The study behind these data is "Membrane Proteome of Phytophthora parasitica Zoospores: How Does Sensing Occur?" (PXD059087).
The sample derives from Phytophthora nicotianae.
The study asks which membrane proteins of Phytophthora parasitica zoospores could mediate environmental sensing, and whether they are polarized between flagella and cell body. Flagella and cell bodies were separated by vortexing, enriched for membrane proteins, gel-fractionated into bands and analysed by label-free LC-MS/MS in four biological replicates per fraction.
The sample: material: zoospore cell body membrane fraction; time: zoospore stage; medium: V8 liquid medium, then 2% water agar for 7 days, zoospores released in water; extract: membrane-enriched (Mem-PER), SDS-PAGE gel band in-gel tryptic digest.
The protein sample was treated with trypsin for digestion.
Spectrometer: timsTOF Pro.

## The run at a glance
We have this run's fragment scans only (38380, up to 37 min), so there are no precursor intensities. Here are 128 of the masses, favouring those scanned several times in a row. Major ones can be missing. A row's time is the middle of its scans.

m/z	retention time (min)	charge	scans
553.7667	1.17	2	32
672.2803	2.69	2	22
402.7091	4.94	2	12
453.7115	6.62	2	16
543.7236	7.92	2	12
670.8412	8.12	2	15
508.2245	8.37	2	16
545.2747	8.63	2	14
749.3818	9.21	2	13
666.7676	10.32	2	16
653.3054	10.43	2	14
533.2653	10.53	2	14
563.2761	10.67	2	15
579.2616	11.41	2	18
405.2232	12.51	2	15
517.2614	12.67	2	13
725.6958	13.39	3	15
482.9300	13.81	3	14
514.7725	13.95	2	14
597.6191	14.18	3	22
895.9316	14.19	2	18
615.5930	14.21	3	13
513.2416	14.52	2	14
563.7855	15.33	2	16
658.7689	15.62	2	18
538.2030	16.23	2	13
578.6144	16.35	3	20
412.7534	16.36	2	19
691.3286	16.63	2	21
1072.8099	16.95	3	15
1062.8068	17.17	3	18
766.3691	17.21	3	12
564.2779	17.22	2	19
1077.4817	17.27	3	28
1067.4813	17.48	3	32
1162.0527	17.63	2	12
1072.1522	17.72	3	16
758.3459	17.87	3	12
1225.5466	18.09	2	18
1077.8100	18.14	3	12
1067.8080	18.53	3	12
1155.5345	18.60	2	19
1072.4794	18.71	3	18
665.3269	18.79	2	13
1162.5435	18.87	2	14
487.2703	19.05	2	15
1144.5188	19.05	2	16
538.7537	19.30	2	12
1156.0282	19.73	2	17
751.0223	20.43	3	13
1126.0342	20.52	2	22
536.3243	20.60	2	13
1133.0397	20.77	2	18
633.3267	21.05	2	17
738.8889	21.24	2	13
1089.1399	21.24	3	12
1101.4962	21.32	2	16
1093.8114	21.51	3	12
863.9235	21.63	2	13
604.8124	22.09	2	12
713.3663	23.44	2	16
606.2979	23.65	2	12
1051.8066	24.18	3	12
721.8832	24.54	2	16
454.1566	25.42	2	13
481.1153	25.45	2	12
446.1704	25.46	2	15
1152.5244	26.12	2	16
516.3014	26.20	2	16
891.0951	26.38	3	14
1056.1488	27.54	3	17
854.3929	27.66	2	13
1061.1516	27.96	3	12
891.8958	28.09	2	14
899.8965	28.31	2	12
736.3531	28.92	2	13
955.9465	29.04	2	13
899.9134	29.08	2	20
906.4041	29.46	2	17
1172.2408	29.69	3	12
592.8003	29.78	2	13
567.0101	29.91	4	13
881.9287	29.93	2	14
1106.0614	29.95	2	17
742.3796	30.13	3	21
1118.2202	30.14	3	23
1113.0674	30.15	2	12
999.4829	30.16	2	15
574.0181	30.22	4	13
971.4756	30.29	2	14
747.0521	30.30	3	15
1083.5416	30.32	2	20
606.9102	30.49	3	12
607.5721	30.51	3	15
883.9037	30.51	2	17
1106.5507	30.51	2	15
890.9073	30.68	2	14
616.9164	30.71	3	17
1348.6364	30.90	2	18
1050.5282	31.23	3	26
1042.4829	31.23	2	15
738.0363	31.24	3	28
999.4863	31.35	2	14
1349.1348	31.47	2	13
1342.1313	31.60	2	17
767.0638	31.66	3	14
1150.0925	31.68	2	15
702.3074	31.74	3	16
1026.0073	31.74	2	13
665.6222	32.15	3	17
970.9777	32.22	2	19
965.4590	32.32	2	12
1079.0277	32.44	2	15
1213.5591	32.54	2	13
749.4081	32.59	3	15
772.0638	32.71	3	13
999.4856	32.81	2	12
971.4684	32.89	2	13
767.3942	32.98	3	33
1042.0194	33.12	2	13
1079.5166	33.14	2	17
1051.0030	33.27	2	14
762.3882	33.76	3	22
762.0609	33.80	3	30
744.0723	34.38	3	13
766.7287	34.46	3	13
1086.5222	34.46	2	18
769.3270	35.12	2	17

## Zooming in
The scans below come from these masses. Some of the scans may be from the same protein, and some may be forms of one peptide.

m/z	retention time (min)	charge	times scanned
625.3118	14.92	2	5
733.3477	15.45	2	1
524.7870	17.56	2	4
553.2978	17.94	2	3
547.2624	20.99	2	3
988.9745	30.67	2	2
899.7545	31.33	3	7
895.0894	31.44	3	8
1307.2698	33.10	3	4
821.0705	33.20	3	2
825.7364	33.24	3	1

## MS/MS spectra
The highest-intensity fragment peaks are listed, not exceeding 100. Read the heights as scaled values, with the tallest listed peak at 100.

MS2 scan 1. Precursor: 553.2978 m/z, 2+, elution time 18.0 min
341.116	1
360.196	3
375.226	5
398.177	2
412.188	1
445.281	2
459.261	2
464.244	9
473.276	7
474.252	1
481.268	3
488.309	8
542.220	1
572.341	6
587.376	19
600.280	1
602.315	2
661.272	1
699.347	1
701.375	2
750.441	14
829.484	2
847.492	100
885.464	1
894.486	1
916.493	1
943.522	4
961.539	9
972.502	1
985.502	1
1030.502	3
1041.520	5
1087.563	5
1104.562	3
Proposed peptide: GSNPYVIVEK (confidence 0.99)
Interpreted peaks: 375.226 -> y3, 488.309 -> y4, 587.376 -> y5, 750.441 -> y6, 847.492 -> y7, 961.539 -> y8, 481.268 -> y8(2+), 829.484 -> y7-H2O, 943.522 -> y8-H2O, 600.280 -> b6-H2O, 473.276 -> int(PYVI), 572.341 -> int(PYVIV)

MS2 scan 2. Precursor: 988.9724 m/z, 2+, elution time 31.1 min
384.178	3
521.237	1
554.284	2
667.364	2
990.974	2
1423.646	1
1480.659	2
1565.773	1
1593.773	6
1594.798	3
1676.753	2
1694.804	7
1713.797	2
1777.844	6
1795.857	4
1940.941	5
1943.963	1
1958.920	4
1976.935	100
Proposed peptide: YTAGQSC[+57.0215]ADDKLLGITTY (confidence 0.90)
Interpreted peaks: 384.178 -> y3, 554.284 -> y5, 667.364 -> y6, 521.237 -> b5, 1423.646 -> b13, 1480.659 -> b14, 1593.773 -> b15, 1694.804 -> b16, 1795.857 -> b17, 1777.844 -> b17-H2O, 1565.773 -> a15, 1976.935 -> precursor

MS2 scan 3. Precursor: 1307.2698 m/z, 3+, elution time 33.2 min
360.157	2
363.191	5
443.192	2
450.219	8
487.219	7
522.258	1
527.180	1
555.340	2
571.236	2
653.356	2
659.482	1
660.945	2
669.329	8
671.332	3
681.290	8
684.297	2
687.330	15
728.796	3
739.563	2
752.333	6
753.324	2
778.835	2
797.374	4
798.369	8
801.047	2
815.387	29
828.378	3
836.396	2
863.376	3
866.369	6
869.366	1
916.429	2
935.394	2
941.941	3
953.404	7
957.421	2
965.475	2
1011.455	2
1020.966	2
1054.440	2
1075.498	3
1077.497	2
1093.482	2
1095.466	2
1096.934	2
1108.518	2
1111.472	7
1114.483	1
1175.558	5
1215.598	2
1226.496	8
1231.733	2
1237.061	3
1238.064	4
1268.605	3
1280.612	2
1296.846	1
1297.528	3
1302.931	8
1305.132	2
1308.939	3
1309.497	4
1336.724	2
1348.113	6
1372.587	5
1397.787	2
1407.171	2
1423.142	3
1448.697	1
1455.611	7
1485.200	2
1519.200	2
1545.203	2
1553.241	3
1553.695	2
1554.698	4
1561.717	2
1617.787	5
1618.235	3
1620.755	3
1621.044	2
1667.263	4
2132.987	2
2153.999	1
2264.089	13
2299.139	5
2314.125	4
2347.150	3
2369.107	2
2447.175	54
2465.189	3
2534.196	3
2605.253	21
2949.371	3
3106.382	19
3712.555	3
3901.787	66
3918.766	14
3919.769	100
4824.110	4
Proposed peptide: ADNSVTVQPYTDGVC[+71.0371]GTTGTLLTVSAADGTSNAC[+57.0215]ASDTK (confidence 0.35)
Interpreted peaks: 363.191 -> y3, 450.219 -> y4, 681.290 -> y6, 752.333 -> y7, 866.369 -> y8, 953.404 -> y9, 1054.440 -> y10, 1111.472 -> y11, 1226.496 -> y12, 1297.528 -> y13, 1455.611 -> y15, 1554.698 -> y16, 828.378 -> y17(2+), 1237.061 -> y25(2+), 1423.142 -> y29(2+), 487.219 -> b5, 687.330 -> b7, 815.387 -> b8, 1075.498 -> b10, 2465.189 -> b24, 935.394 -> y9-H2O, 571.236 -> b6-NH3, 669.329 -> b7-H2O, 797.374 -> b8-H2O, 798.369 -> b8-NH3, 2447.175 -> b24-H2O, 2534.196 -> b25-H2O, 2605.253 -> b26-H2O, 2949.371 -> b30-H2O, 3919.769 -> precursor

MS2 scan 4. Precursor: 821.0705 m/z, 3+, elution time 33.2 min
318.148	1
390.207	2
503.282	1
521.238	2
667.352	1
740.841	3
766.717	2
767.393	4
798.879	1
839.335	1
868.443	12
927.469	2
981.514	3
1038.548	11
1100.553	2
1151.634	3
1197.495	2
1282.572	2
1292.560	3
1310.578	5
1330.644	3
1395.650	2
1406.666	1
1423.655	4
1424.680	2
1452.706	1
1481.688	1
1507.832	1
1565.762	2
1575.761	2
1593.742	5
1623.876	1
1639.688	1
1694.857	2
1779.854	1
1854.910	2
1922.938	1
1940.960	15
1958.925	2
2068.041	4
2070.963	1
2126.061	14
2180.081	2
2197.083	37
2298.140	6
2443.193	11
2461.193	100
Compared with scan 2, this peptide measures about 484.26 Da heavier. Recurring here: scan 2's b5, b13 and b15. Shifted by that mass: scan 2's y3 to 868.443 (y8 here), y5 to 1038.548 (y10 here), y6 to 1151.634 (y11 here).
Proposed peptide: YTAGQSC[+57.0215]ADDKLLGITTYLADGK (confidence 0.99)
Interpreted peaks: 503.282 -> y5, 767.393 -> y7, 868.443 -> y8, 981.514 -> y9, 1038.548 -> y10, 1151.634 -> y11, 1507.832 -> y14, 927.469 -> y17(2+), 1940.960 -> y18, 2126.061 -> y20, 2197.083 -> y21, 2298.140 -> y22, 766.717 -> y22(3+), 521.238 -> b5, 839.335 -> b8, 1197.495 -> b11, 1310.578 -> b12, 1423.655 -> b13, 740.841 -> b14(2+), 1593.742 -> b15, 1958.925 -> b18, 1922.938 -> y18-H2O, 2180.081 -> y21-NH3, 318.148 -> b3-H2O, 1292.560 -> b12-H2O, 1575.761 -> b15-H2O, 1282.572 -> a12, 1395.650 -> a13, 1565.762 -> a15, 2461.193 -> precursor

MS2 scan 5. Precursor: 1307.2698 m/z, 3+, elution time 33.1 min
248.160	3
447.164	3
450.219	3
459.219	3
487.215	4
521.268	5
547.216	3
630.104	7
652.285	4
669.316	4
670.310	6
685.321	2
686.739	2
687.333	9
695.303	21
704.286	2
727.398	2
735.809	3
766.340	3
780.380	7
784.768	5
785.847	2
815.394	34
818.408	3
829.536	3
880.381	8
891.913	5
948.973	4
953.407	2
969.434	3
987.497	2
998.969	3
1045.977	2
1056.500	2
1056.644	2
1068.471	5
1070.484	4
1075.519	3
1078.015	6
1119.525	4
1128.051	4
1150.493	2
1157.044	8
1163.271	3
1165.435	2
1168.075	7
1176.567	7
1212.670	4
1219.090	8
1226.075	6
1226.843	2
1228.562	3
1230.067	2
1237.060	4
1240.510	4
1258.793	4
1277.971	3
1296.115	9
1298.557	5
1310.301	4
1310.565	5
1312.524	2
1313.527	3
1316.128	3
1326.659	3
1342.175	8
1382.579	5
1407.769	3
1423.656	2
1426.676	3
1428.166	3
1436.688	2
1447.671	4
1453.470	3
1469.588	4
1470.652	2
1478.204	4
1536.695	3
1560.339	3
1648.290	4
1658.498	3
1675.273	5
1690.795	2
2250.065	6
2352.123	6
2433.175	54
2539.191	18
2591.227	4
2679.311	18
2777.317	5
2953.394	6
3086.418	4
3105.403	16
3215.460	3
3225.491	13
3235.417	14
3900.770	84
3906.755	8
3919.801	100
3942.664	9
Proposed peptide: ADNSVTVQPYTDGVC[+57.0215]GTTGTLLTVSAADGTSNAC[+71.0371]ASDTK (confidence 0.65)
Interpreted peaks: 248.160 -> y2, 450.219 -> y4, 695.303 -> y6, 766.340 -> y7, 880.381 -> y8, 1068.471 -> y10, 1240.510 -> y12, 1382.579 -> y14, 891.913 -> y18(2+), 998.969 -> y20(2+), 1078.015 -> y22(2+), 1157.044 -> y24(2+), 1237.060 -> y25(2+), 3105.403 -> y31, 487.215 -> b5, 687.333 -> b7, 815.394 -> b8, 1075.519 -> b10, 1176.567 -> b11, 1447.671 -> b14, 2352.123 -> b23, 2953.394 -> b30, 3225.491 -> b33, 1119.525 -> y23-H2O(2+), 1228.562 -> y25-NH3(2+), 3215.460 -> y32-H2O, 669.316 -> b7-H2O, 670.310 -> b7-NH3, 2433.175 -> b24-H2O, 2591.227 -> b26-H2O, 2777.317 -> b28-H2O, 459.219 -> a5, 3919.801 -> precursor, 447.164 -> int(SNAC[+71.0371])

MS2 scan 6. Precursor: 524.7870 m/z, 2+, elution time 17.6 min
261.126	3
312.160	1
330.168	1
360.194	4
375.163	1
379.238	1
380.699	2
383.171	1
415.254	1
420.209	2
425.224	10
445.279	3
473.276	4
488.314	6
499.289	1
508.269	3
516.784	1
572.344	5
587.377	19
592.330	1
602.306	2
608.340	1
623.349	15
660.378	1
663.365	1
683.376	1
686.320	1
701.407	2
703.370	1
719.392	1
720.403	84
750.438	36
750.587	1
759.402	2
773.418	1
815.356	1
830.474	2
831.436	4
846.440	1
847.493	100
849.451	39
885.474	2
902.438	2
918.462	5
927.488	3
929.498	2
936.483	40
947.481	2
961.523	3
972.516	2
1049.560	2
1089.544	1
Against scan 1, the neutral mass is about 57.02 Da lighter. The peaks in common include scan 1's y4, y5, y6 and y7.
Proposed peptide: SNPYVIVEK (confidence 0.99)
Interpreted peaks: 488.314 -> y4, 587.377 -> y5, 750.438 -> y6, 847.493 -> y7, 773.418 -> b7, 830.474 -> y7-NH3, 360.194 -> int(PYV), 375.163 -> int(NPY), 473.276 -> int(PYVI), 572.344 -> int(PYVIV)

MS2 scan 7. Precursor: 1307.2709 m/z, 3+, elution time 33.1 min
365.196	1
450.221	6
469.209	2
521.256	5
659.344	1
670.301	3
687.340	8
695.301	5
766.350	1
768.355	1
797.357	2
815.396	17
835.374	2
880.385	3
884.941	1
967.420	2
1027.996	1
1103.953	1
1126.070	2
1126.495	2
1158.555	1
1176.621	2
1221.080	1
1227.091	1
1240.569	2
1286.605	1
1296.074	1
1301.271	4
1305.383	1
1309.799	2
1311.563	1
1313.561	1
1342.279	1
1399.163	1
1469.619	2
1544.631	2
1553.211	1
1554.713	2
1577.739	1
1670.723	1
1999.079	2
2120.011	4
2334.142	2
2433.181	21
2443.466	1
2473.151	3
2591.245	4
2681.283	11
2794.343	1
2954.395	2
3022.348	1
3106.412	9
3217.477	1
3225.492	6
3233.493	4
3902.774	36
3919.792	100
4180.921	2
Proposed peptide: ADNSVTVQPYTDGVC[+57.0215]GTTGTLLTVSAADGTSNAC[+71.0371]ASDTK (confidence 0.40)
Interpreted peaks: 450.221 -> y4, 521.256 -> y5, 695.301 -> y6, 766.350 -> y7, 880.385 -> y8, 967.420 -> y9, 1311.563 -> y13, 1469.619 -> y15, 835.374 -> y17(2+), 2473.151 -> y25, 1286.605 -> y26(2+), 1553.211 -> y31(2+), 3233.493 -> y32, 687.340 -> b7, 815.396 -> b8, 3225.492 -> b33, 469.209 -> b5-H2O, 670.301 -> b7-NH3, 1158.555 -> b11-H2O, 2120.011 -> b21-H2O, 2334.142 -> b23-H2O, 2433.181 -> b24-H2O, 2591.245 -> b26-H2O, 3022.348 -> b31-H2O, 659.344 -> a7, 1301.271 -> precursor-H2O(3+), 3919.792 -> precursor

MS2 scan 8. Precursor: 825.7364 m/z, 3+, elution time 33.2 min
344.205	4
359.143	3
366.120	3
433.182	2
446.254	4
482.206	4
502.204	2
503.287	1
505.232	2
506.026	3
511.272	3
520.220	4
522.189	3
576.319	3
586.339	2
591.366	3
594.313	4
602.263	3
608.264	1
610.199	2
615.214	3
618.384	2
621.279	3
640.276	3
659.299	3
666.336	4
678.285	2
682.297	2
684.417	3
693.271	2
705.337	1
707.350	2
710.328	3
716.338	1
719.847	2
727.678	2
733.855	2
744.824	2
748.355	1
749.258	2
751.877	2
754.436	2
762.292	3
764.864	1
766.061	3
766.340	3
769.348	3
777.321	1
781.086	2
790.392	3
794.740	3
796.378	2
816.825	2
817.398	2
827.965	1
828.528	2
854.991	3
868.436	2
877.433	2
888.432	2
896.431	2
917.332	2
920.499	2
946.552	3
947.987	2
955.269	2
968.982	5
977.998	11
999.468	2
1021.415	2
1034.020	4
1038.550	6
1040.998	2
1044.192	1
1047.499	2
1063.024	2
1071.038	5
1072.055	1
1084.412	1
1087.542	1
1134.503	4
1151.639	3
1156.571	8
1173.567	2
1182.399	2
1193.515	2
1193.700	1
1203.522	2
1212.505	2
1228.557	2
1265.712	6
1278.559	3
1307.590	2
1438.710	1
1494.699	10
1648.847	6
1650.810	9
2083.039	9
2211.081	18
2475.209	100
Proposed peptide: no peptide assigned

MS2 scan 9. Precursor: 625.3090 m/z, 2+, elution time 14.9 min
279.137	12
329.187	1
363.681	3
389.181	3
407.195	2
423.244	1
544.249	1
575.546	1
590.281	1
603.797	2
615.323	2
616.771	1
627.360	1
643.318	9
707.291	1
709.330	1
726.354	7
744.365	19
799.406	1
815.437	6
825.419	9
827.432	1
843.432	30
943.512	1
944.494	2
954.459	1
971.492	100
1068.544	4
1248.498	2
Proposed peptide: RADNSVTVQPY (confidence 0.99)
Interpreted peaks: 279.137 -> y2, 407.195 -> y3, 544.249 -> b5, 643.318 -> b6, 744.365 -> b7, 843.432 -> b8, 971.492 -> b9, 1068.544 -> b10, 389.181 -> y3-H2O, 590.281 -> y5-NH3, 726.354 -> b7-H2O, 363.681 -> b7-H2O(2+), 825.419 -> b8-H2O, 954.459 -> b9-NH3, 615.323 -> a6, 815.437 -> a8

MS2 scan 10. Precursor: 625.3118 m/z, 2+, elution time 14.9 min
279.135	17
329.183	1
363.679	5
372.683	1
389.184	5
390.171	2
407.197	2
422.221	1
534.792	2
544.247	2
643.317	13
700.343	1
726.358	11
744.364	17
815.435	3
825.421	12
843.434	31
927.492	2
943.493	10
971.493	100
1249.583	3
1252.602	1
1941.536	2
Same precursor as scan 9 and at about the same time. The peaks in common include scan 9's b5, b6, b7, b8, b9, y2 and y3.
Proposed peptide: RADNSVTVQPY (confidence 0.99)
Interpreted peaks: 279.135 -> y2, 407.197 -> y3, 544.247 -> b5, 643.317 -> b6, 744.364 -> b7, 372.683 -> b7(2+), 843.434 -> b8, 422.221 -> b8(2+), 971.493 -> b9, 389.184 -> y3-H2O, 390.171 -> y3-NH3, 726.358 -> b7-H2O, 363.679 -> b7-H2O(2+), 825.421 -> b8-H2O, 815.435 -> a8, 943.493 -> a9, 329.183 -> int(TVQ)

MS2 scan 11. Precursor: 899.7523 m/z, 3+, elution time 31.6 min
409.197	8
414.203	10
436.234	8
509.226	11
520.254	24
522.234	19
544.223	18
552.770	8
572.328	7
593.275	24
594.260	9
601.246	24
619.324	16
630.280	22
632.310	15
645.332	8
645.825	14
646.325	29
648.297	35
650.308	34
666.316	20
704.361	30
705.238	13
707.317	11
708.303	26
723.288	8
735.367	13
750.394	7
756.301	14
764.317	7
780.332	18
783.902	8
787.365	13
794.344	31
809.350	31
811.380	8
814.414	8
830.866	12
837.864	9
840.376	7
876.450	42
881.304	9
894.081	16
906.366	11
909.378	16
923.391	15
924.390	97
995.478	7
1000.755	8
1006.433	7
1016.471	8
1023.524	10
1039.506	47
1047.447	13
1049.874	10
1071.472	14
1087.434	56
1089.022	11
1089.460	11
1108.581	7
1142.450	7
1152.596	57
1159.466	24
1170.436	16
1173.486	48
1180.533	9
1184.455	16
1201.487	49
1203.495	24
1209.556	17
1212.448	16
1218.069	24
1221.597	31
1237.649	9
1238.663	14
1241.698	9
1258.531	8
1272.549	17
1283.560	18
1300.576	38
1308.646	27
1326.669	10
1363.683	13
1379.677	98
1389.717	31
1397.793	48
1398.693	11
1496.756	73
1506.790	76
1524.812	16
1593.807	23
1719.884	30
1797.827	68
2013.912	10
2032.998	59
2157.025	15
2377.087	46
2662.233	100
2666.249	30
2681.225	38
Proposed peptide: VYGAGTTPLYLTSTVSYESNANSC[+71.0371]K (confidence 0.35)
Interpreted peaks: 522.234 -> y4, 593.275 -> y5, 707.317 -> y6, 794.344 -> y7, 923.391 -> y8, 1173.486 -> y10, 1272.549 -> y11, 1218.069 -> y23(2+), 650.308 -> b7, 1023.524 -> b10, 1237.649 -> b12, 1524.812 -> b15, 2377.087 -> b23, 906.366 -> y8-NH3, 1209.556 -> y23-NH3(2+), 632.310 -> b7-H2O, 1506.790 -> b15-H2O, 1593.807 -> b16-H2O, 894.081 -> precursor-NH3(3+)

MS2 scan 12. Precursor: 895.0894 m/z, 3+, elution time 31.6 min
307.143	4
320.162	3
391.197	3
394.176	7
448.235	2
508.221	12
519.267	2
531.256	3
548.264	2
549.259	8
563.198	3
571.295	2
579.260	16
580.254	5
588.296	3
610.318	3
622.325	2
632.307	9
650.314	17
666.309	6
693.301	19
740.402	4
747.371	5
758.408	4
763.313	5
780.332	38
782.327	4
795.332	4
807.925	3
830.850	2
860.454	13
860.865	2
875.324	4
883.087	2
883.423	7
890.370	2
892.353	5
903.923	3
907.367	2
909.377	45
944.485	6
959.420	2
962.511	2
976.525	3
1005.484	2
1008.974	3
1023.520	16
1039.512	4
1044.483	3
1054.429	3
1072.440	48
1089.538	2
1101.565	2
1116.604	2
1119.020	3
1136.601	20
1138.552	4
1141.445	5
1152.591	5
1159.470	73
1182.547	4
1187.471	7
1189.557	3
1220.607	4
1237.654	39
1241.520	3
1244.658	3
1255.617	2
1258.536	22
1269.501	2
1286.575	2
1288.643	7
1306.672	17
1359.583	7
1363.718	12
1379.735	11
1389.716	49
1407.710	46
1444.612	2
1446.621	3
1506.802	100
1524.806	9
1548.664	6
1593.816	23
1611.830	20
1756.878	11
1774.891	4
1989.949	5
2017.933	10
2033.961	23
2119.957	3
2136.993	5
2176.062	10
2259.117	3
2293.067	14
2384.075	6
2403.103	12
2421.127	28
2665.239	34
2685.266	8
Proposed peptide: VYGAGTTPLYLTSTVSYESNANSC[+57.0215]K (confidence 0.99)
Interpreted peaks: 307.143 -> y2, 394.176 -> y3, 508.221 -> y4, 579.260 -> y5, 693.301 -> y6, 780.332 -> y7, 909.377 -> y8, 1072.440 -> y9, 1159.470 -> y10, 1258.536 -> y11, 1359.583 -> y12, 1446.621 -> y13, 2033.961 -> y18, 2293.067 -> y21, 1182.547 -> y22(2+), 2421.127 -> y23, 320.162 -> b3, 391.197 -> b4, 549.259 -> b6, 650.314 -> b7, 747.371 -> b8, 860.454 -> b9, 1023.520 -> b10, 1136.601 -> b11, 1237.654 -> b12, 1524.806 -> b15, 1611.830 -> b16, 1774.891 -> b17, 2176.062 -> b21, 763.313 -> y7-NH3, 892.353 -> y8-NH3, 1054.429 -> y9-H2O, 1141.445 -> y10-H2O, 1241.520 -> y11-NH3, 1008.974 -> y18-NH3(2+), 2403.103 -> y23-H2O, 531.256 -> b6-H2O, 632.307 -> b7-H2O, 1306.672 -> b13-H2O, 1407.710 -> b14-H2O, 1506.802 -> b15-H2O, 1593.816 -> b16-H2O, 1756.878 -> b17-H2O, 622.325 -> a7

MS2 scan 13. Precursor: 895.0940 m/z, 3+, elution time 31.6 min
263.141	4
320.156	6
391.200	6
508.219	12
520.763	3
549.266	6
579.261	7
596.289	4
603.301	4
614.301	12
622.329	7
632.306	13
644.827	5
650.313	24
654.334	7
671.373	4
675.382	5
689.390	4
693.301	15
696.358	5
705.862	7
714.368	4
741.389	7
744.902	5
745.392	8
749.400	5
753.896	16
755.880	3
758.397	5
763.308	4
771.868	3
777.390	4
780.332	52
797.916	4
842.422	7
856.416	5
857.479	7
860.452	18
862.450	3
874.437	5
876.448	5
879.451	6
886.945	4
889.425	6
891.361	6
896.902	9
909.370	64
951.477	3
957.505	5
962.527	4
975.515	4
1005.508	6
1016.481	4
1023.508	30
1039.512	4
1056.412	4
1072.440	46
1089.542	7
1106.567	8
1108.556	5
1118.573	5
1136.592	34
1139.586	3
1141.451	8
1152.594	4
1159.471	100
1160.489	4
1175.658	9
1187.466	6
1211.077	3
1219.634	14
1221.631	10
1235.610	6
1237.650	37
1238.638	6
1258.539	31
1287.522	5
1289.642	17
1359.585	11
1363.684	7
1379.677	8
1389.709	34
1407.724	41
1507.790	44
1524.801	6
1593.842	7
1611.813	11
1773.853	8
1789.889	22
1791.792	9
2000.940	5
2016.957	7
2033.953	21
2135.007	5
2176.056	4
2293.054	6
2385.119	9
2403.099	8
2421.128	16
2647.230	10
The same precursor as scan 12 and at about the same time. Recurring here: that scan's y8, y9, y10, y11, y12, y18, y21 and y23.
Proposed peptide: VYGAGTTPLYLTSTVSYESNANSC[+57.0215]K (confidence 0.99)
Interpreted peaks: 508.219 -> y4, 579.261 -> y5, 693.301 -> y6, 780.332 -> y7, 909.370 -> y8, 1072.440 -> y9, 1159.471 -> y10, 1258.539 -> y11, 1359.585 -> y12, 2033.953 -> y18, 2135.007 -> y19, 2293.054 -> y21, 2421.128 -> y23, 1211.077 -> y23(2+), 263.141 -> b2, 320.156 -> b3, 391.200 -> b4, 549.266 -> b6, 650.313 -> b7, 860.452 -> b9, 1023.508 -> b10, 1136.592 -> b11, 1237.650 -> b12, 1524.801 -> b15, 1611.813 -> b16, 2176.056 -> b21, 763.308 -> y7-NH3, 891.361 -> y8-H2O, 1141.451 -> y10-H2O, 2016.957 -> y18-NH3, 2403.099 -> y23-H2O, 632.306 -> b7-H2O, 1005.508 -> b10-H2O, 1118.573 -> b11-H2O, 1219.634 -> b12-H2O, 1407.724 -> b14-H2O, 1593.842 -> b16-H2O, 889.425 -> precursor-NH3(3+)

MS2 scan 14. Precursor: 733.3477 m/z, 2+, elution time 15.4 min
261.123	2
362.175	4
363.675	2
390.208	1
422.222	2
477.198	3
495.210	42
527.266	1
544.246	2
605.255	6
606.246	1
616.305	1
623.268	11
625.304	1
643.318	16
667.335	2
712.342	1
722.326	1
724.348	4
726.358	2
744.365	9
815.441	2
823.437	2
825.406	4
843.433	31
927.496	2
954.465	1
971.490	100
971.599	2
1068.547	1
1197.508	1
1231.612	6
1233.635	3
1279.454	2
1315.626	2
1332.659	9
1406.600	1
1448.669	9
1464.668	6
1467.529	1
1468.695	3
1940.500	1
Relative to scan 10, this peptide measures about 216.07 Da heavier. Shared peaks include scan 10's b5, b6, b7, b8, b8(2+) and b9. Moved by the same mass: scan 10's y2 to 495.210 (y4 here), y3 to 623.268 (y5 here).
Proposed peptide: RADNSVTVQPYTD (confidence 0.99)
Interpreted peaks: 495.210 -> y4, 623.268 -> y5, 544.246 -> b5, 643.318 -> b6, 744.365 -> b7, 843.433 -> b8, 422.222 -> b8(2+), 971.490 -> b9, 1068.547 -> b10, 1231.612 -> b11, 616.305 -> b11(2+), 1332.659 -> b12, 477.198 -> y4-H2O, 605.255 -> y5-H2O, 606.246 -> y5-NH3, 625.304 -> b6-H2O, 726.358 -> b7-H2O, 954.465 -> b9-NH3, 1315.626 -> b12-NH3, 815.441 -> a8, 724.348 -> precursor-H2O(2+), 261.123 -> int(PY)

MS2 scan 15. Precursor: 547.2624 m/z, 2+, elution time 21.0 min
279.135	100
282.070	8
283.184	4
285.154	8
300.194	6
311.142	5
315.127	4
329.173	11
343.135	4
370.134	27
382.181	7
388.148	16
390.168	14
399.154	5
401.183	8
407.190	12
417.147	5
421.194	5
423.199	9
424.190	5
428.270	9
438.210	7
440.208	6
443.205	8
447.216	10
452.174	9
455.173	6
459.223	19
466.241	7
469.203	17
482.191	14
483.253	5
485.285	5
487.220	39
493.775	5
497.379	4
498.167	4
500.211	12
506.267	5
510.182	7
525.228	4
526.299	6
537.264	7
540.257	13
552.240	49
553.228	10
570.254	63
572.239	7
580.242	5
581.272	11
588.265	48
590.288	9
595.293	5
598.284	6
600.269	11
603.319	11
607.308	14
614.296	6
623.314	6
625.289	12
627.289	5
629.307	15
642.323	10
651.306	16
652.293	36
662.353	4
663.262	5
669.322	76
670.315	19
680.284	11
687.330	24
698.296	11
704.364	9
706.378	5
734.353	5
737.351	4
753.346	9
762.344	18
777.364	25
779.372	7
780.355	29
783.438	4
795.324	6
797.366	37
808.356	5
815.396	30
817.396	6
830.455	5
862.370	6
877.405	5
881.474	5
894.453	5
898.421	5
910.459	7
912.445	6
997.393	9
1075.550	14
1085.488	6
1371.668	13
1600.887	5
Against scan 9, the neutral mass is about 156.09 Da lighter. Recurring here: scan 9's y2 and y3. Moved by the same mass: that scan's b5 to 388.148 (b4 here), b6 to 487.220 (b5 here), b7 to 588.265 (b6 here), b8 to 687.330 (b7 here), b9 to 815.396 (b8 here).
Proposed peptide: ADNSVTVQPY (confidence 0.99)
Interpreted peaks: 279.135 -> y2, 407.190 -> y3, 506.267 -> y4, 607.308 -> y5, 706.378 -> y6, 388.148 -> b4, 487.220 -> b5, 588.265 -> b6, 687.330 -> b7, 815.396 -> b8, 912.445 -> b9, 390.168 -> y3-NH3, 590.288 -> y5-NH3, 370.134 -> b4-H2O, 469.203 -> b5-H2O, 570.254 -> b6-H2O, 669.322 -> b7-H2O, 670.315 -> b7-NH3, 797.366 -> b8-H2O, 459.223 -> a5, 300.194 -> int(VTV)

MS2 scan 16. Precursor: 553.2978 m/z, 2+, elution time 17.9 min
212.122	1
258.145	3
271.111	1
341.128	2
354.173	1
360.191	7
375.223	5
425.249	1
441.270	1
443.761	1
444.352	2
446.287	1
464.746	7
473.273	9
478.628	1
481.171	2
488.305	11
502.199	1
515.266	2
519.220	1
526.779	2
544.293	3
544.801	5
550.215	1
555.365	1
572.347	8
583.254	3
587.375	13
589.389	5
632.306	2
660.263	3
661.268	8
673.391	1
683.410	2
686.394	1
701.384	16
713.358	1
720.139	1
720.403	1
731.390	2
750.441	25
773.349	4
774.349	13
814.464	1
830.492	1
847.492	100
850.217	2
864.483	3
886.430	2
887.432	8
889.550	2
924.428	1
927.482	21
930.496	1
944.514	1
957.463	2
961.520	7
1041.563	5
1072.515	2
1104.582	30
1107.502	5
Same precursor as scan 1 and at about the same time. Recurring here: that scan's y3, y4, y5, y6, y7 and y8.
Proposed peptide: GSNPYVIVEK (confidence 0.99)
Interpreted peaks: 375.223 -> y3, 488.305 -> y4, 587.375 -> y5, 750.441 -> y6, 847.492 -> y7, 961.520 -> y8, 519.220 -> b5, 258.145 -> y2-H2O, 944.514 -> y8-NH3, 502.199 -> b5-NH3, 713.358 -> b7-H2O, 544.293 -> precursor-H2O(2+), 360.191 -> int(PYV), 441.270 -> int(VIVE), 473.273 -> int(PYVI), 572.347 -> int(PYVIV), 701.384 -> int(PYVIVE)

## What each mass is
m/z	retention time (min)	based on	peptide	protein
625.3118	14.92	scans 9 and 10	RADNSVTVQPY	Uncharacterized protein (A0A0W8CW84)
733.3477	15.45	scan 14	RADNSVTVQPYTD	Uncharacterized protein (A0A0W8CW84)
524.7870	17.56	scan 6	SNPYVIVEK	Uncharacterized protein (A0A0W8CW84)
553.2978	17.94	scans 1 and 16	GSNPYVIVEK	Uncharacterized protein (A0A0W8CW84)
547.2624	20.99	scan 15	ADNSVTVQPY	Uncharacterized protein (A0A0W8CW84)
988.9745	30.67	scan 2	YTAGQSC[+57.0215]ADDKLLGITTY	Uncharacterized protein (A0A0W8CW84)
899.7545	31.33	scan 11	VYGAGTTPLYLTSTVSYESNANSC[+71.0371]K (only a guess)	Uncharacterized protein (A0A0W8CW84), if the peptide is right
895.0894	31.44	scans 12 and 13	VYGAGTTPLYLTSTVSYESNANSC[+57.0215]K	Uncharacterized protein (A0A0W8CW84)
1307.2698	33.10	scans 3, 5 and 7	ADNSVTVQPYTDGVC[+57.0215]GTTGTLLTVSAADGTSNAC[+71.0371]ASDTK (uncertain)	Uncharacterized protein (A0A0W8CW84), if the peptide is right
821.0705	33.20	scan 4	YTAGQSC[+57.0215]ADDKLLGITTYLADGK	Uncharacterized protein (A0A0W8CW84)
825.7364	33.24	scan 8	unassigned	-

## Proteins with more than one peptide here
- Scans 1, 2, 4, 6, 9, 10, 12, 13, 14, 15 and 16: 8 peptides of Uncharacterized protein (AM587_10004340, A0A0W8CW84). These scans cover residues 1235-1267, 1282-1294 and 1322-1346 of its 3014 residues. Scans 3, 5, 7 and 11 may belong here too.